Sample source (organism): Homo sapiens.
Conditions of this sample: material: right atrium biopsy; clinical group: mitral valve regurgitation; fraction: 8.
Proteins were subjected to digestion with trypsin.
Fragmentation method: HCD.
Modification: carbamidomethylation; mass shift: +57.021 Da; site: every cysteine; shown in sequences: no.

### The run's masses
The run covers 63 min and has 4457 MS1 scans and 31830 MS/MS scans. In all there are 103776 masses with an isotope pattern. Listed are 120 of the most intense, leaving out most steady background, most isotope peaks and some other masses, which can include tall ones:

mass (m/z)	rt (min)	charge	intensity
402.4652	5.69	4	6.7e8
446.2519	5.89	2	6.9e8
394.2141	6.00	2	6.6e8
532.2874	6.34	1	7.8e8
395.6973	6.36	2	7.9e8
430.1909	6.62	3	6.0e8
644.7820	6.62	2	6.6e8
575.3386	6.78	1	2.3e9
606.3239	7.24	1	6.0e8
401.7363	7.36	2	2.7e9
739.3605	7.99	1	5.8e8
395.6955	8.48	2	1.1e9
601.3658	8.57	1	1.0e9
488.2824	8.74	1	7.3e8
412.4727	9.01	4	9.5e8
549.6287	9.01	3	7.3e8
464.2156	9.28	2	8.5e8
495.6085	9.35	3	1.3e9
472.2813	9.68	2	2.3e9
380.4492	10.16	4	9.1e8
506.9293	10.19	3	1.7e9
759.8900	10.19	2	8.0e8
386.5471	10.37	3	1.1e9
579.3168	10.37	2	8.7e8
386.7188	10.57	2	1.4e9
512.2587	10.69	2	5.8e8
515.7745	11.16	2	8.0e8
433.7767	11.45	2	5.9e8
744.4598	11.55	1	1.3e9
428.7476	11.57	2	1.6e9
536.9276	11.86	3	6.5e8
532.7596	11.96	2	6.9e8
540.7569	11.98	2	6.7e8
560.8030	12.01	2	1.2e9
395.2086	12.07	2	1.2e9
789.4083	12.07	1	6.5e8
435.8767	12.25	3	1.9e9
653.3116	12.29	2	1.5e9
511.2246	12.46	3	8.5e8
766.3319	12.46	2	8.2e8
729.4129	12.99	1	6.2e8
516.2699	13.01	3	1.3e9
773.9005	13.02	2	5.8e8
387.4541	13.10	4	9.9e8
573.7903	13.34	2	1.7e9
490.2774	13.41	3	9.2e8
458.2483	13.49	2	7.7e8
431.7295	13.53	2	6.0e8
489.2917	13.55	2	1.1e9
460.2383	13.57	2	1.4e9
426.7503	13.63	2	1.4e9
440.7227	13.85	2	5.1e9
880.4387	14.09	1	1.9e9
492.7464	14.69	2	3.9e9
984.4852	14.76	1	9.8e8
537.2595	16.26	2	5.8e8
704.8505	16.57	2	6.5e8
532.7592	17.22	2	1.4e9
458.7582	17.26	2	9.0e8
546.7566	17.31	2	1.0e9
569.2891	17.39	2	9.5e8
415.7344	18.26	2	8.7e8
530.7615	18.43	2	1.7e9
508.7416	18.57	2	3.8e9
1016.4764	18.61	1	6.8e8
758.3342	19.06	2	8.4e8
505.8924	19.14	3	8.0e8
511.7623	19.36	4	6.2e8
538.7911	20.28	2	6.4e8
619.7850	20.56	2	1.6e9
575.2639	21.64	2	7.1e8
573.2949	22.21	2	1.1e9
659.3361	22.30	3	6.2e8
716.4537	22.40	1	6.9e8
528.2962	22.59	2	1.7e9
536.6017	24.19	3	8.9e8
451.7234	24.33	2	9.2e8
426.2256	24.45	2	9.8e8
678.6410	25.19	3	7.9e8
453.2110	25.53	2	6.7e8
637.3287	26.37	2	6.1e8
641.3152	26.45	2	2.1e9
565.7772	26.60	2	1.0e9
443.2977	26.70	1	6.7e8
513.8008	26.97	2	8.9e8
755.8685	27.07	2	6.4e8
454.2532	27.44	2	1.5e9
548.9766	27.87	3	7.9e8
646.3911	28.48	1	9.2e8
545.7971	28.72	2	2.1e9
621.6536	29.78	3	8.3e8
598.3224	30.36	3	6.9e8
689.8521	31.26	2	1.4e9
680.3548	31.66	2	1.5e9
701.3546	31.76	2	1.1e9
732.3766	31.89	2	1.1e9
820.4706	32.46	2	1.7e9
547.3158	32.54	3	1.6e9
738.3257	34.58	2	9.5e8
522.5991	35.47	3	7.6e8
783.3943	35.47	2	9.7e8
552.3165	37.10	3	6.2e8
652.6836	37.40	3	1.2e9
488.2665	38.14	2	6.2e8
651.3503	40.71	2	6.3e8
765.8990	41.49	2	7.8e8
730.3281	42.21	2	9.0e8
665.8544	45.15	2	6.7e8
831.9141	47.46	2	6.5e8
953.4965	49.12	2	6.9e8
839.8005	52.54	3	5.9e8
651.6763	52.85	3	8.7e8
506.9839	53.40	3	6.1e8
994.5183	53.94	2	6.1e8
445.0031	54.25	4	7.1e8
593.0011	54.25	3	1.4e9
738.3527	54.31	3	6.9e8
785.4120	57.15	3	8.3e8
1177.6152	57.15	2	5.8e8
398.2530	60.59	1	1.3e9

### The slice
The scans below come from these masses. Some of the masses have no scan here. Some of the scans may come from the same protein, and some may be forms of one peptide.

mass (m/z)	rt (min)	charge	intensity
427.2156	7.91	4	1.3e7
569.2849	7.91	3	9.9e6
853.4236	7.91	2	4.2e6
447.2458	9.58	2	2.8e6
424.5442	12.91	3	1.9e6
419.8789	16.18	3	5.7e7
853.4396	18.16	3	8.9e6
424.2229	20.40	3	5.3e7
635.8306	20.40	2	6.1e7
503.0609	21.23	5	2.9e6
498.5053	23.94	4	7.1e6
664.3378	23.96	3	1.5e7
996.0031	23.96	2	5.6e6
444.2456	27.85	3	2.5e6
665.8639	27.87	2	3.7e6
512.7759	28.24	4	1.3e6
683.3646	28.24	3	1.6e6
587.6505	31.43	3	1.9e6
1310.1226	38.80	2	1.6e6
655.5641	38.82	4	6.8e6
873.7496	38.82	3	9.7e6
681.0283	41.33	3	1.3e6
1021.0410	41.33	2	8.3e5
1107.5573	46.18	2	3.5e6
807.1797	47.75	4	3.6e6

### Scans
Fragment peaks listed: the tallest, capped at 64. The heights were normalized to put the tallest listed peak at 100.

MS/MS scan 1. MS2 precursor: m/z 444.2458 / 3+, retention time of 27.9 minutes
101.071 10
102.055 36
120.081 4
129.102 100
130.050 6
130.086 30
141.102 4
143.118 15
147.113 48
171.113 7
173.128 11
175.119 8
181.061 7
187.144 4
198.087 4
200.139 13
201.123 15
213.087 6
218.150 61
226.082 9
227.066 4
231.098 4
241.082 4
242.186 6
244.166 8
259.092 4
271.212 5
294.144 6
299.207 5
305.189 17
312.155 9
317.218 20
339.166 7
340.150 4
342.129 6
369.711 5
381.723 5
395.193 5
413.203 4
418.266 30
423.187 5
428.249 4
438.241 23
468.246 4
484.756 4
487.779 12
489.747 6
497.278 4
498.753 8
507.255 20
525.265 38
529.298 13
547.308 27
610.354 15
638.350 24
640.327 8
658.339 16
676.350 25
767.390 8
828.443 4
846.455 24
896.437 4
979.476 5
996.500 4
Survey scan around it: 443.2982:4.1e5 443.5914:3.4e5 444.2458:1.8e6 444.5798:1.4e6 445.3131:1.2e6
Assigned peaks:
ion	m/z
a1	101.071
imm E	102.055
y1-H2O	129.102
y1-NH3	130.086
int(GL-CO)	143.118
y1	147.113
int(GL)	171.113
y2-H2O	200.139
y2-NH3	201.123
int(ET-H2O)	213.087
y2	218.150
b2-H2O	226.082
b2-NH3	227.066
int(ET)	231.098
int(EE-H2O)	241.082
int(LK)	242.186
int(EE)	259.092
y3-H2O	299.207
y3	317.218
b3-H2O	339.166
b3-NH3	340.150
y4	418.266
int(KGLE)	428.249
parent-H2O+++	438.241
b4-NH3	468.246
y9++	487.779
b9-H2O++	498.753
b5-NH3	525.265
y5-H2O	529.298
y5	547.308
b6-NH3	638.350
y6-H2O	658.339
y6	676.350
b7-NH3	767.390
y8-H2O	828.443
y8	846.455
b8-NH3	896.437
b9-H2O	996.500
Rank 1: QDLKGLEETVAK
Reliability: 99%
Alternatives: nothing close

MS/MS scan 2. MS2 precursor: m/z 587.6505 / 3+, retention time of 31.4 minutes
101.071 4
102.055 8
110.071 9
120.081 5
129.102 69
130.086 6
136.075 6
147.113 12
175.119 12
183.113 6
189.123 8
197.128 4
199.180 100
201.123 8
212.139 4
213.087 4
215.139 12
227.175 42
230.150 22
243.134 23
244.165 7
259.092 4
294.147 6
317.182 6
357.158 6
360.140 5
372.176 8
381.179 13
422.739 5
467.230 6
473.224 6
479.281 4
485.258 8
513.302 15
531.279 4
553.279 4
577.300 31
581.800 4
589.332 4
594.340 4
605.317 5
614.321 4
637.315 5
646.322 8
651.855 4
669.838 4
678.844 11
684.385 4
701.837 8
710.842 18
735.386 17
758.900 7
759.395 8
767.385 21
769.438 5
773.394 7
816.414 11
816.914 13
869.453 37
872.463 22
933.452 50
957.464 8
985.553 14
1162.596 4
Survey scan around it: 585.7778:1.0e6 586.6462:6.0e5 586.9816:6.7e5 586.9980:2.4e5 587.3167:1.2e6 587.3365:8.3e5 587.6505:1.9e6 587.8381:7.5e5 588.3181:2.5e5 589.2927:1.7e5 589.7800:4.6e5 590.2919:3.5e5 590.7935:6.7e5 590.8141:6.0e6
Assigned peaks:
ion	m/z
imm E	102.055
y1-H2O	129.102
y1-NH3	130.086
y1	147.113
int(VP)	197.128
a2	199.180
int(IE-CO)	215.139
b2	227.175
y2-CH4SO	230.150
int(IE)	243.134
int(EE)	259.092
y2	294.147
y3-CH4SO	317.182
int(PCV)	357.158
int(EET)	360.140
int(IEE)	372.176
y3	381.179
y8++	467.230
int(IEET)	473.224
int(IIEE)	485.258
y5-CH4SO	513.302
y9++	531.279
int(PCVPV)	553.279
y5	577.300
y10++	581.800
y11-CH4SO++	614.321
y11-H2O++	637.315
y11++	646.322
y12-CH4SO++	678.844
y12-H2O++	701.837
y12++	710.842
y13-CH4SO++	735.386
y13++	767.385
y8-CH4SO	869.453
y8	933.452
y10	1162.596
Rank 1: LIIEETKPCVPVSM(ox)K via the M+1 peak
Reliability: 99%
Alternatives: nothing close

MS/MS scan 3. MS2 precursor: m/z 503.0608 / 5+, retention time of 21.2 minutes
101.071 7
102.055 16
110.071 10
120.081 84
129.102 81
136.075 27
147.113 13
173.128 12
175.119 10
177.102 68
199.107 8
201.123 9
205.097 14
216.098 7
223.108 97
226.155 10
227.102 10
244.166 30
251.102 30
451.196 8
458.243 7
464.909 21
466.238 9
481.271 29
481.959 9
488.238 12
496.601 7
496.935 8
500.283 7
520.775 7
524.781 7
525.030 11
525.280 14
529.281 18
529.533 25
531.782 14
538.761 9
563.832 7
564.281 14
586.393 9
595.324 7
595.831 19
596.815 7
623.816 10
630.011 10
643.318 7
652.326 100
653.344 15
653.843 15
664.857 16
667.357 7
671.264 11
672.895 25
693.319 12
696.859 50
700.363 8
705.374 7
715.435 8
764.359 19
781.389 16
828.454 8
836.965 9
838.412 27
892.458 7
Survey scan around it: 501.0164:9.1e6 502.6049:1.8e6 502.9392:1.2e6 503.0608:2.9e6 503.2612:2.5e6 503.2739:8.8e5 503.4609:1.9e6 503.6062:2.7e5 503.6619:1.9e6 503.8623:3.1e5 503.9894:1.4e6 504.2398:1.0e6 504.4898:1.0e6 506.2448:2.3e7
Assigned peaks:
ion	m/z
imm Q	101.071
imm E	102.055
imm F	120.081
y1-H2O	129.102
imm Y	136.075
y1	147.113
a2	223.108
y2-H2O	226.155
y2	244.166
b2	251.102
y13+++	481.959
y5	586.393
y17+++	630.011
int(PESQND)	671.264
y12++	672.895
y19+++	705.374
y6	715.435
y15-NH3++	828.454
y15++	836.965
Rank 1: SYFPESQNDVGKQSTKETLKPK
Reliability: 90%
Alternatives: nothing close

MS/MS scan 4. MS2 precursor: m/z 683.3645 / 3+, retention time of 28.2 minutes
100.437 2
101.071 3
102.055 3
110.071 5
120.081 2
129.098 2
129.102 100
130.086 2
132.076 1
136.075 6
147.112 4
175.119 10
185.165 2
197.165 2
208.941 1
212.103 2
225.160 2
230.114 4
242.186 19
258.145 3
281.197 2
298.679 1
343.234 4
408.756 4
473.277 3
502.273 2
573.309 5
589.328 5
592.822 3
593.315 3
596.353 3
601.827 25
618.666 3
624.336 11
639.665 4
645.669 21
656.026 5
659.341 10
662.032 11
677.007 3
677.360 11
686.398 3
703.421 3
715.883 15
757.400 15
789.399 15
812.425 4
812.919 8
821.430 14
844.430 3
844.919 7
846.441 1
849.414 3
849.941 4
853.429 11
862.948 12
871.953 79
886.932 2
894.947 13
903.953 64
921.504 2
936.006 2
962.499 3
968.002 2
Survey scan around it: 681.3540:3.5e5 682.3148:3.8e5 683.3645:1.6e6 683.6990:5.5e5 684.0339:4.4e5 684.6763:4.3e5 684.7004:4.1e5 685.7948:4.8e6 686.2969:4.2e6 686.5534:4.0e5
Assigned peaks:
ion	m/z
imm Q	101.071
imm E	102.055
y1	175.119
b2-NH3	225.160
b2	242.186
b3	343.234
y7++	408.756
y8++	473.277
y4-NH3	502.273
y5-NH3	573.309
y10-H2O++	592.822
y10-NH3++	593.315
y10++	601.827
y16+++	645.669
y11++	659.341
parent-CH4SO+++	662.032
parent-H2O+++	677.360
y6-NH3	686.398
y6	703.421
y12++	715.883
y13-CH4SO++	757.400
y13++	789.399
y14-CH4SO++	821.430
y14-H2O++	844.430
y14-NH3++	844.919
b7	846.441
y14++	853.429
y15-CH4SO++	871.953
y15-H2O++	894.947
y15++	903.953
y16-CH4SO++	936.006
y16++	968.002
Rank 1: LKTQM(ox)LDQEELLASTRR
Reliability: 99%
Alternatives: nothing close

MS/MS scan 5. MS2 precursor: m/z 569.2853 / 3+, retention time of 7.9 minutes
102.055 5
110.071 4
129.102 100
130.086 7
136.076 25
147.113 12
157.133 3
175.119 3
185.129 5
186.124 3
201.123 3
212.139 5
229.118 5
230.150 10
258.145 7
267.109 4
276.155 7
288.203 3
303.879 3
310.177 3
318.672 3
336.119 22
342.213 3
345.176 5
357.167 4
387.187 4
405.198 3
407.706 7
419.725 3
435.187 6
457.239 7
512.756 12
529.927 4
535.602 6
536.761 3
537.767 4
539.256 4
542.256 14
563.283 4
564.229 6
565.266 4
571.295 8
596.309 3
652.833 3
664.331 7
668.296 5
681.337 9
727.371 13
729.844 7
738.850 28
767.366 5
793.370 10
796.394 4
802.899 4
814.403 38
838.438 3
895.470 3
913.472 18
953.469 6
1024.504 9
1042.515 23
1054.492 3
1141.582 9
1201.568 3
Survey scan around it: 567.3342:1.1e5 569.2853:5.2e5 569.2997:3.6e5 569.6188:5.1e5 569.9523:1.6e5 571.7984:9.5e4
Assigned peaks:
ion	m/z
imm E	102.055
imm H	110.071
y1-H2O	129.102
y1-NH3	130.086
imm Y	136.076
y1	147.113
int(GK)	186.124
int(VE-CO)	201.123
b2-H2O	212.139
int(VE)	229.118
b2	230.150
y2-H2O	258.145
int(HE)	267.109
y2	276.155
int(DGY)	336.119
b3	345.176
y3-H2O	387.187
y3	405.198
y7++	407.706
int(DGYV)	435.187
y8++	457.239
y9-H2O++	512.756
y14+++	535.602
y4	542.256
parent-H2O+++	563.283
b5	565.266
y10++	571.295
y11++	652.833
b6	664.331
y12++	681.337
y6	727.371
y13-H2O++	729.844
y13++	738.850
b7	793.370
y7-H2O	796.394
y14++	802.899
y7	814.403
y8-H2O	895.470
y8	913.472
y9-H2O	1024.504
y9	1042.515
y10	1141.582
Rank 1: TKDGYVEVSGKHEEK
Reliability: 99%
Alternatives: nothing close

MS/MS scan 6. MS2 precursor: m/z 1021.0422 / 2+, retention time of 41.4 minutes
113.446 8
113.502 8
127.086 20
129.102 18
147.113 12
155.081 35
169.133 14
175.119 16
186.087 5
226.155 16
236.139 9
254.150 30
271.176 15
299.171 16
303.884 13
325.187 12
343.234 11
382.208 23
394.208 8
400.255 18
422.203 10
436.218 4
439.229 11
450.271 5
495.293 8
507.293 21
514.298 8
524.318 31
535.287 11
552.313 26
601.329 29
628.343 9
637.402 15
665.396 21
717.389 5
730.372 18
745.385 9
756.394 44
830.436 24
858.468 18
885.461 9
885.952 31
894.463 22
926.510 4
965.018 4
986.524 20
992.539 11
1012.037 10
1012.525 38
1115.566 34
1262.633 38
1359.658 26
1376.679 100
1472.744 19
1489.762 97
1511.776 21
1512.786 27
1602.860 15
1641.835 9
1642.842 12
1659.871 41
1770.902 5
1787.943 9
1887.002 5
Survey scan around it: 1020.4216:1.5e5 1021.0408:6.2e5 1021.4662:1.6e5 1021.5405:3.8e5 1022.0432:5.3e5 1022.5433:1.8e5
Assigned peaks:
ion	m/z
a2	127.086
y1-H2O	129.102
y1	147.113
b2	155.081
int(QG)	186.087
a3	226.155
b3-H2O	236.139
b3	254.150
int(QGI)	299.171
int(PVQ)	325.187
y3	343.234
b4	382.208
y4	400.255
b5-NH3	422.203
b5	439.229
int(PVQGI)	495.293
y5	514.298
a6	524.318
b6-NH3	535.287
b6	552.313
y6	601.329
a7	637.402
b7	665.396
y7	730.372
y13++	745.385
y15++	830.436
y8	858.468
y16-H2O++	885.461
y16-NH3++	885.952
y16++	894.463
b9	926.510
y9	986.524
parent-H2O++	1012.037
parent-NH3++	1012.525
y10	1115.566
y11	1262.633
y12-NH3	1359.658
y12	1376.679
y13-NH3	1472.744
y13	1489.762
y14	1602.860
b15	1641.835
y15-NH3	1642.842
y15	1659.871
y16-NH3	1770.902
y17	1887.002
Rank 1: GPVQGIINFEQKESNGPVK
Reliability: 99%
Alternatives: nothing close

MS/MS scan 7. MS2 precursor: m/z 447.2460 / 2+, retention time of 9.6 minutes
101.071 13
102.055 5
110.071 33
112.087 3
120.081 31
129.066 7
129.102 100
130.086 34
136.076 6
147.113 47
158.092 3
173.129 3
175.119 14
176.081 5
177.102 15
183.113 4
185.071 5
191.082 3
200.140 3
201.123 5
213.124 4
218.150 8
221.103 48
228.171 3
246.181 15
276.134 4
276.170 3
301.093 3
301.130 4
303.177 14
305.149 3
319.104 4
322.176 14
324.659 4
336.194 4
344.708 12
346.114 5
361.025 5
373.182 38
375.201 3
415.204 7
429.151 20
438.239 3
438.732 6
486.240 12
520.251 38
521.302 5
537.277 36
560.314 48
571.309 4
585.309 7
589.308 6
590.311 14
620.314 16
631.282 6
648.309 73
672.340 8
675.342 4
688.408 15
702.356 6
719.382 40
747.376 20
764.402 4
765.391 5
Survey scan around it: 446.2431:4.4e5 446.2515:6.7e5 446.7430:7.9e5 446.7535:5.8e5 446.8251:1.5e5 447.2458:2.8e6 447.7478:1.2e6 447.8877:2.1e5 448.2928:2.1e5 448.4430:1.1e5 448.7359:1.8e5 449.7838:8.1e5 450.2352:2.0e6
Assigned peaks:
ion	m/z
imm Q	101.071
imm R-NH3	112.087
imm F	120.081
y1-H2O	129.102
y1-NH3	130.086
y1	147.113
y2-H2O	228.171
y2	246.181
b5++	324.659
b3	373.182
int(FQV)	375.201
parent-H2O++	438.239
parent-NH3++	438.732
b4	520.251
y4	521.302
a5	620.314
b5-NH3	631.282
b5	648.309
a6	719.382
b6	747.376
Rank 1: RTDFQVK
Reliability: 95%
Alternatives: nothing close

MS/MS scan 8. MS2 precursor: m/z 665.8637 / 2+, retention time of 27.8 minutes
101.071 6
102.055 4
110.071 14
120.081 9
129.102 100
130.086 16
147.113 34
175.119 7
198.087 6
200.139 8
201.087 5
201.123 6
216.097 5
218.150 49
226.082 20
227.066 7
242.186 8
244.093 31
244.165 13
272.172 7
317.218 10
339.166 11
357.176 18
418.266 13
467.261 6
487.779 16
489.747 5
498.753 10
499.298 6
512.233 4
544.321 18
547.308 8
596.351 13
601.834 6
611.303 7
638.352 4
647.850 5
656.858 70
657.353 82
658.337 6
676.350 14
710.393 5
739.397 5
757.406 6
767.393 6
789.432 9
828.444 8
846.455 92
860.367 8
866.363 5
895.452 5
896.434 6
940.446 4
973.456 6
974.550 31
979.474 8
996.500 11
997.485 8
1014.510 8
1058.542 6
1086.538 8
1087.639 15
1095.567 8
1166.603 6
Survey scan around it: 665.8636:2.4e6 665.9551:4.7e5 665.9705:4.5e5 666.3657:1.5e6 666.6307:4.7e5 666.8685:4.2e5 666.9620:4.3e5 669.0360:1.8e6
The same neutral mass as scan 1, at another charge and at about the same time. The peaks in common include scan 1's y1, y2, y3, y4, y5, y6, y8 and y9++.
Assigned peaks:
ion	m/z
a1	101.071
imm E	102.055
y1-H2O	129.102
y1-NH3	130.086
y1	147.113
y2-H2O	200.139
y2-NH3	201.123
a2	216.097
y2	218.150
b2-H2O	226.082
b2-NH3	227.066
int(LK)	242.186
b2	244.093
y3	317.218
b3-H2O	339.166
b3	357.176
y4	418.266
b4-H2O	467.261
y9++	487.779
b9-H2O++	498.753
y10++	544.321
y5	547.308
y11++	601.834
b6-NH3	638.352
parent-H2O++	656.858
parent-NH3++	657.353
y6-H2O	658.337
y6	676.350
b7-NH3	767.393
y7	789.432
y8-H2O	828.444
y8	846.455
b8-H2O	895.452
b8-NH3	896.434
y9	974.550
b9-H2O	996.500
b9-NH3	997.485
b9	1014.510
y10	1087.639
b10-H2O	1095.567
b11-H2O	1166.603
Rank 1: QDLKGLEETVAK
Reliability: 99%
Alternatives: nothing close

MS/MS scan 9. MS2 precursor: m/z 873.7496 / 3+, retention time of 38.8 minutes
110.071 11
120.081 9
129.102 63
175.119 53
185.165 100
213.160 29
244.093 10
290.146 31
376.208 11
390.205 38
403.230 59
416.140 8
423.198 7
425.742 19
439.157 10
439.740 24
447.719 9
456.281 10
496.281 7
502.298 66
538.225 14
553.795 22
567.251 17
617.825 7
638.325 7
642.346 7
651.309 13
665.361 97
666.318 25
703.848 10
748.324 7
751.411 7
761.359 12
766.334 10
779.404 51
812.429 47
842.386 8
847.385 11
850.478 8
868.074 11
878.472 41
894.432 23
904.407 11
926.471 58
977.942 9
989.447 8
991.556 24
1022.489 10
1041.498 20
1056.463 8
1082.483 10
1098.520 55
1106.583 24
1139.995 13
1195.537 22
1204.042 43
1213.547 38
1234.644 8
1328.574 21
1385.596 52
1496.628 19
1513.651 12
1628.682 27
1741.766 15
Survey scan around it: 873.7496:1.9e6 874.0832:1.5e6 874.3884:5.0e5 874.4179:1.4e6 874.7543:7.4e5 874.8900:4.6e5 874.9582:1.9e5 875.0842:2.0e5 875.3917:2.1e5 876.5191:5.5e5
Assigned peaks:
ion	m/z
imm H	110.071
imm F	120.081
y1	175.119
a2	185.165
b2	213.160
int(DQ)	244.093
y2	290.146
b7++	390.205
y3	403.230
int(DQGD)	416.140
int(GEHV)	423.198
int(DGEH)	439.157
b8++	439.740
b4	456.281
b9++	496.281
y4	502.298
b10++	553.795
b11++	617.825
b6	642.346
y5	665.361
b13++	703.848
y13-H2O++	748.324
a7	751.411
b14++	761.359
b7	779.404
y6	812.429
b16++	847.385
a8	850.478
parent-NH3+++	868.074
b8	878.472
b17++	904.407
y7	926.471
b18++	977.942
y17++	989.447
b9	991.556
y8	1041.498
y19++	1082.483
y9	1098.520
b10	1106.583
y20++	1139.995
y10-H2O	1195.537
y21++	1204.042
y10	1213.547
b11	1234.644
y11	1328.574
y12	1385.596
y13-NH3	1496.628
y13	1513.651
y14	1628.682
y15	1741.766
Rank 1: LVKDGEHVIDQGDDGDNFYVIDR
Reliability: 99%
Alternatives: nothing close

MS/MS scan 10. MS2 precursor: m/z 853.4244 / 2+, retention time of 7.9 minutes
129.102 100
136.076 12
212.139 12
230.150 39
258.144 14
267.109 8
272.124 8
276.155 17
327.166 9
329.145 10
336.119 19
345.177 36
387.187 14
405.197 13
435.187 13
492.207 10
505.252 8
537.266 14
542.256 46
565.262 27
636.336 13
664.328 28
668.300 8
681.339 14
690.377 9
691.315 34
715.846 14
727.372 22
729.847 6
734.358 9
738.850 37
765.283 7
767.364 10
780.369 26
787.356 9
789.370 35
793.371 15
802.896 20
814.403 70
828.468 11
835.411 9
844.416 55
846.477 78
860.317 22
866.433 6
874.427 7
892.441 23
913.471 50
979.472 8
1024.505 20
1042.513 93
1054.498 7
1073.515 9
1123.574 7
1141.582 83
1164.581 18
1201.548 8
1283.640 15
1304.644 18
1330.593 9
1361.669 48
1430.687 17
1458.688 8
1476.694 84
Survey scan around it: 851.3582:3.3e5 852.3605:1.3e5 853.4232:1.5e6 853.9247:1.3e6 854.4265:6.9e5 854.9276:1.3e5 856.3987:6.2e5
Same neutral mass as scan 5, at another charge and at about the same time. The peaks in common include scan 5's y6, y7, y8, y9, y10, y12++, y13++ and y14++.
Assigned peaks:
ion	m/z
y1-H2O	129.102
imm Y	136.076
b2-H2O	212.139
b2	230.150
y2-H2O	258.144
int(HE)	267.109
y2	276.155
b3-H2O	327.166
int(DGY)	336.119
b3	345.177
y3-H2O	387.187
y3	405.197
int(DGYV)	435.187
a5	537.266
y4	542.256
b5	565.262
a6	636.336
b6	664.328
y12++	681.339
b13++	715.846
y6	727.372
y13-H2O++	729.847
y13++	738.850
b14++	780.369
b7	793.371
y14++	802.896
y7	814.403
parent-H2O++	844.416
b8-H2O	874.427
b8	892.441
y8	913.471
b9	979.472
y9-H2O	1024.505
y9	1042.513
y10-H2O	1123.574
y10	1141.582
b11	1164.581
b12-H2O	1283.640
y11	1304.644
y12	1361.669
b13	1430.687
y13-H2O	1458.688
y13	1476.694
Rank 1: TKDGYVEVSGKHEEK
Reliability: 99%
Alternatives: nothing close

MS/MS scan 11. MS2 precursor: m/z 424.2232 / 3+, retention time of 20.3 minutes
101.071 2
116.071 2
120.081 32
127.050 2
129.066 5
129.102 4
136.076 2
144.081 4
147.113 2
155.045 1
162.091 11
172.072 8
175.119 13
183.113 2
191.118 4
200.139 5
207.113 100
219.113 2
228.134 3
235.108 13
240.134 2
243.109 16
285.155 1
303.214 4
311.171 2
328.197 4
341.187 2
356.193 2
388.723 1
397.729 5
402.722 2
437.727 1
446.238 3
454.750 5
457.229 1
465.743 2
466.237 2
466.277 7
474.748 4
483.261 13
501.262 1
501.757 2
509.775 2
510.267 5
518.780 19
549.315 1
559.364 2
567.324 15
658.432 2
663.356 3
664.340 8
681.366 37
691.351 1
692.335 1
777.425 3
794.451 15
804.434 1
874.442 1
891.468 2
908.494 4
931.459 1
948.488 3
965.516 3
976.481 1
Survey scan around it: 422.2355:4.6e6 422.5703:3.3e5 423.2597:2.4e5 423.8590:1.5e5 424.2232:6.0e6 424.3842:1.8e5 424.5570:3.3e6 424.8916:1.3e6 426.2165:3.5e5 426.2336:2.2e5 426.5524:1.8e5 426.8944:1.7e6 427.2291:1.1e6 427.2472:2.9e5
Assigned peaks:
ion	m/z
int(AG-CO)	101.071
imm F	120.081
int(AG)	129.066
imm Y	136.076
int(GN)	172.072
y1	175.119
int(FA-CO)	191.118
int(NL-CO)	200.139
a2	207.113
int(FA)	219.113
int(NL)	228.134
b2	235.108
int(AGN)	243.109
int(GNL)	285.155
y2	303.214
y5++	341.187
int(AGNL)	356.193
y6-H2O++	388.723
y6++	397.729
y7-NH3++	446.238
y7++	454.750
y3	466.277
y8-NH3++	474.748
y8++	483.261
y9-H2O++	509.775
y9-NH3++	510.267
y9++	518.780
y4-H2O	549.315
y4	567.324
y5-H2O	663.356
y5-NH3	664.340
y5	681.366
y6-NH3	777.425
y6	794.451
y7-NH3	891.468
y7	908.494
y8-NH3	948.488
y8	965.516
Rank 1: SFAGNLNTYKR
Reliability: 99%
Alternatives: nothing close

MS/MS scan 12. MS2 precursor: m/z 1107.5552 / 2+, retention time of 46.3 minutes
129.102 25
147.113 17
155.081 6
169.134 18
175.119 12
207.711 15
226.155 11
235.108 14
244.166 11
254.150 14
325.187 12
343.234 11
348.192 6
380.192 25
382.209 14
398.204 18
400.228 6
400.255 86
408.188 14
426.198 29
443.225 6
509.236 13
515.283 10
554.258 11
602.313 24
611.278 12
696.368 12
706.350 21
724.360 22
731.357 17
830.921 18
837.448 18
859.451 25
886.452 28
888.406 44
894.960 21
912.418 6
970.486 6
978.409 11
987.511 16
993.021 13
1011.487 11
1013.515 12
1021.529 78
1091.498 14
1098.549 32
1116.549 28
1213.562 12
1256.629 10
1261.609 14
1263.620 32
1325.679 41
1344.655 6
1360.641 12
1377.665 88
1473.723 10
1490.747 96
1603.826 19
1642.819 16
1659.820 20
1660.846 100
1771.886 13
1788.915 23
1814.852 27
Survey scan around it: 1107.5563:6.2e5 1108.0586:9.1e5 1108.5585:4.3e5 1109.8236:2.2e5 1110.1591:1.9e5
Relative to scan 6, this peptide measures about 173.03 Da heavier. The peaks in common include scan 6's y1, y3 and y4. Shifted by that mass: scan 6's b15 to 1814.852 (b17 here).
Assigned peaks:
ion	m/z
y1-H2O	129.102
y1	147.113
int(GP)	155.081
int(GPV)	254.150
int(PVQ)	325.187
y3	343.234
int(GPVQ)	382.209
a5	398.204
y4	400.255
b5-H2O	408.188
b5	426.198
y5	515.283
b6	554.258
y6	602.313
b7	611.278
a8	696.368
b8-H2O	706.350
b8	724.360
y7	731.357
y15++	830.921
b9	837.448
y8	859.451
y16-NH3++	886.452
y16++	894.960
y9-NH3	970.486
y9	987.511
y18++	993.021
y19++	1021.529
b11	1098.549
y10	1116.549
y11	1263.620
y12-NH3	1360.641
y12	1377.665
y13-NH3	1473.723
y13	1490.747
y14	1603.826
y15	1660.846
y16-NH3	1771.886
y16	1788.915
b17	1814.852
Rank 1: GDGPVQGIINFEQKESN(deam)GPVK
Reliability: 99%
Alternatives: nothing close

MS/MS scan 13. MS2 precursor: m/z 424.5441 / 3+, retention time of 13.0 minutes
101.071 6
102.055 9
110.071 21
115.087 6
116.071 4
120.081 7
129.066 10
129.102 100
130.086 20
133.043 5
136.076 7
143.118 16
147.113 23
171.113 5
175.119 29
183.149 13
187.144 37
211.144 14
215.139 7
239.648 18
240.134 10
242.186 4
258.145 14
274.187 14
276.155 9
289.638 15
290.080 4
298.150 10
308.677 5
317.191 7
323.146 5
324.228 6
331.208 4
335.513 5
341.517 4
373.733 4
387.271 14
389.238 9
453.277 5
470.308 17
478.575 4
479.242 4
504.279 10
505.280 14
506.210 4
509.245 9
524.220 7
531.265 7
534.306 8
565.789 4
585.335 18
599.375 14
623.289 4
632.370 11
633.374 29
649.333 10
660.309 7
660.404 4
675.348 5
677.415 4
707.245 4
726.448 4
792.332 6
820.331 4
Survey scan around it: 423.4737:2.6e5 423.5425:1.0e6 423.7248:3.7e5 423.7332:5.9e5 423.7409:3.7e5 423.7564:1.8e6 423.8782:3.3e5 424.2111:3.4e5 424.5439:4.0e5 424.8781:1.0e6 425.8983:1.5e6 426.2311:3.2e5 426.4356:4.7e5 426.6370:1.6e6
Assigned peaks:
ion	m/z
imm Q	101.071
imm H	110.071
y1	175.119
y2	274.187
b3	323.146
y3	387.271
y4-CH4SO	470.308
b5-H2O	506.210
b5	524.220
y4	534.306
y5-CH4SO	585.335
b6	623.289
y5	649.333
Rank 1: GQHSNVDM(ox)LVR
Reliability: 99%
Alternatives: nothing close

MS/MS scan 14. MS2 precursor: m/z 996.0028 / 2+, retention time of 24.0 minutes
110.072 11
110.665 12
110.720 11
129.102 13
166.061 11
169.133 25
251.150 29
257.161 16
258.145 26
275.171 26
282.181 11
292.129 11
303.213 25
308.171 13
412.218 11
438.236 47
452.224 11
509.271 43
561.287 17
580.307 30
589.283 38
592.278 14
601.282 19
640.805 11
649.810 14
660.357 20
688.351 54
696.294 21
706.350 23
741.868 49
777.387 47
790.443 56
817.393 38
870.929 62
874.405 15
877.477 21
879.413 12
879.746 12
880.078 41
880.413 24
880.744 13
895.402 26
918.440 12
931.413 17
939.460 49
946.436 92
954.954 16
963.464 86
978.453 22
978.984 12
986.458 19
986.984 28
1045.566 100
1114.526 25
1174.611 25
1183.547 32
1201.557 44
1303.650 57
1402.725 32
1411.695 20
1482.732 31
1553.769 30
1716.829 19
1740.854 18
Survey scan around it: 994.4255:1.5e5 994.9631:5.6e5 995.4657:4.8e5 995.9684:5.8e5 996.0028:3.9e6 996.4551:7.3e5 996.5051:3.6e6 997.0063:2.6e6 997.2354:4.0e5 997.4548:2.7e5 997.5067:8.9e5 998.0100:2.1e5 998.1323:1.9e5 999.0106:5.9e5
Assigned peaks:
ion	m/z
imm H	110.072
y1-H2O	129.102
b2	251.150
y2-H2O	257.161
y2-NH3	258.145
y2	275.171
int(PLA)	282.181
int(YQ)	292.129
b3	308.171
y3	438.236
b5	452.224
y4	509.271
a6	561.287
y5	580.307
b6	589.283
b12-H2O++	592.278
b12++	601.282
b13-H2O++	640.805
b13++	649.810
a7	660.357
b7	688.351
b14++	706.350
b15++	741.868
b16++	777.387
y7	790.443
b8	817.393
y17++	870.929
y8	877.477
a9	918.440
y18++	939.460
b9	946.436
y10	1045.566
b11	1114.526
y11	1174.611
b12-H2O	1183.547
b12	1201.557
y12	1303.650
y13	1402.725
b14	1411.695
b15	1482.732
b16	1553.769
b17	1716.829
y17	1740.854
Rank 1: IHGSGHVEEPASPLAAYQK
Reliability: 99%
Alternatives: nothing close

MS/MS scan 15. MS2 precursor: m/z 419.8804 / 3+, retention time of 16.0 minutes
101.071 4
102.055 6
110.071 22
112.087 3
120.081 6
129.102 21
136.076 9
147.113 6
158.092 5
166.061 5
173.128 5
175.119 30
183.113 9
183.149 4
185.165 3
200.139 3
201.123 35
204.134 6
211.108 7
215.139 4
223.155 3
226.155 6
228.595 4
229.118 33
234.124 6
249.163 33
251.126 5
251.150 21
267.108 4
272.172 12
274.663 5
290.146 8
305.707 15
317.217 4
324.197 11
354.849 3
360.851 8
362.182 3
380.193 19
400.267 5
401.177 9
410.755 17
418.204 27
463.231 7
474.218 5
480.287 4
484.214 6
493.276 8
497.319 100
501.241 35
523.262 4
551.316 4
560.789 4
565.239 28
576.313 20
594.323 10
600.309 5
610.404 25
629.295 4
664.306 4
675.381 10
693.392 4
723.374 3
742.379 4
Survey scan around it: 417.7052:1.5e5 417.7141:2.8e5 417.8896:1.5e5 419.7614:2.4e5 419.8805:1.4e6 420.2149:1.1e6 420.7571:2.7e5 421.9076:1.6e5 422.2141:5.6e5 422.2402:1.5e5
Assigned peaks:
ion	m/z
imm Q	101.071
imm E	102.055
imm H	110.071
imm R-NH3	112.087
y1-NH3	158.092
y1	175.119
a2	223.155
b2	251.150
y2	290.146
b3-H2O	362.182
b3	380.193
y3-NH3	401.177
y3	418.204
b4	493.276
y4-CH4SO	501.241
y4	565.239
b5-H2O	576.313
b5	594.323
y5-CH4SO	600.309
y5	664.306
b6-H2O	675.381
b6	693.392
Rank 1: LHELTVM(ox)QDR
Reliability: 99%
Alternatives: nothing close

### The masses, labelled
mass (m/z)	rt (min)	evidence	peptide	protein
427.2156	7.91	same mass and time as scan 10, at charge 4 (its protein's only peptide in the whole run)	TKDGYVEVSGKHEEK	HSPB8 (rests on one peptide)
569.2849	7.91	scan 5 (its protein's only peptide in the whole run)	TKDGYVEVSGKHEEK	HSPB8 (rests on one peptide)
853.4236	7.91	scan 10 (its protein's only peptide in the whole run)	TKDGYVEVSGKHEEK	HSPB8 (rests on one peptide)
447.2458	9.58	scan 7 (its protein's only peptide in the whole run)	RTDFQVK	NUMBL (rests on one peptide)
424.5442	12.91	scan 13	GQHSNVDM(ox)LVR	PANK4
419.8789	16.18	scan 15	LHELTVM(ox)QDR	KIF5B
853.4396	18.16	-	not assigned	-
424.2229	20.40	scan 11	SFAGNLNTYKR	PFKP
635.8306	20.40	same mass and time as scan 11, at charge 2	SFAGNLNTYKR	PFKP
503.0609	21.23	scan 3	SYFPESQNDVGKQSTKETLKPK	ANK3
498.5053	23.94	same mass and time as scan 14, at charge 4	IHGSGHVEEPASPLAAYQK	ANK3
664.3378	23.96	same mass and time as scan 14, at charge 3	IHGSGHVEEPASPLAAYQK	ANK3
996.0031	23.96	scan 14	IHGSGHVEEPASPLAAYQK	ANK3
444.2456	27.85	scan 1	QDLKGLEETVAK	KIF5B
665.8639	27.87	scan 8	QDLKGLEETVAK	KIF5B
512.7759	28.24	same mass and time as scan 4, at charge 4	LKTQM(ox)LDQEELLASTRR	KIF5B
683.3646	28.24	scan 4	LKTQM(ox)LDQEELLASTRR	KIF5B
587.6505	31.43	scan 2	LIIEETKPCVPVSM(ox)K via the M+1 peak	ANK3
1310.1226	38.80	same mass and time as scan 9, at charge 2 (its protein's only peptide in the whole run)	LVKDGEHVIDQGDDGDNFYVIDR	PRKAR2B (rests on one peptide)
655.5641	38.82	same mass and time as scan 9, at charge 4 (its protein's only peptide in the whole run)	LVKDGEHVIDQGDDGDNFYVIDR	PRKAR2B (rests on one peptide)
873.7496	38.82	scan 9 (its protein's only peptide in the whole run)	LVKDGEHVIDQGDDGDNFYVIDR	PRKAR2B (rests on one peptide)
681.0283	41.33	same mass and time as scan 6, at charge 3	GPVQGIINFEQKESNGPVK	SOD1
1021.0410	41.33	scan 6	GPVQGIINFEQKESNGPVK	SOD1
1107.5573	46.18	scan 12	GDGPVQGIINFEQKESN(deam)GPVK	SOD1
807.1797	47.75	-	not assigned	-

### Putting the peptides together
- Scans 1, 4, 8 and 15: 3 peptides of Kinesin-1 heavy chain (KIF5B, P33176). These scans cover residues 449-465, 765-774 and 780-791 of its 963 residues.
- Scans 2, 3 and 14: 3 peptides of Ankyrin-3 (ANK3, Q12955). These scans cover residues 4265-4305 and 4313-4327 of its 4377 residues.
- Scans 6 and 12: 2 peptides of Superoxide dismutase [Cu-Zn] (SOD1, P00441). These scans cover residues 11-31 of its 154 residues.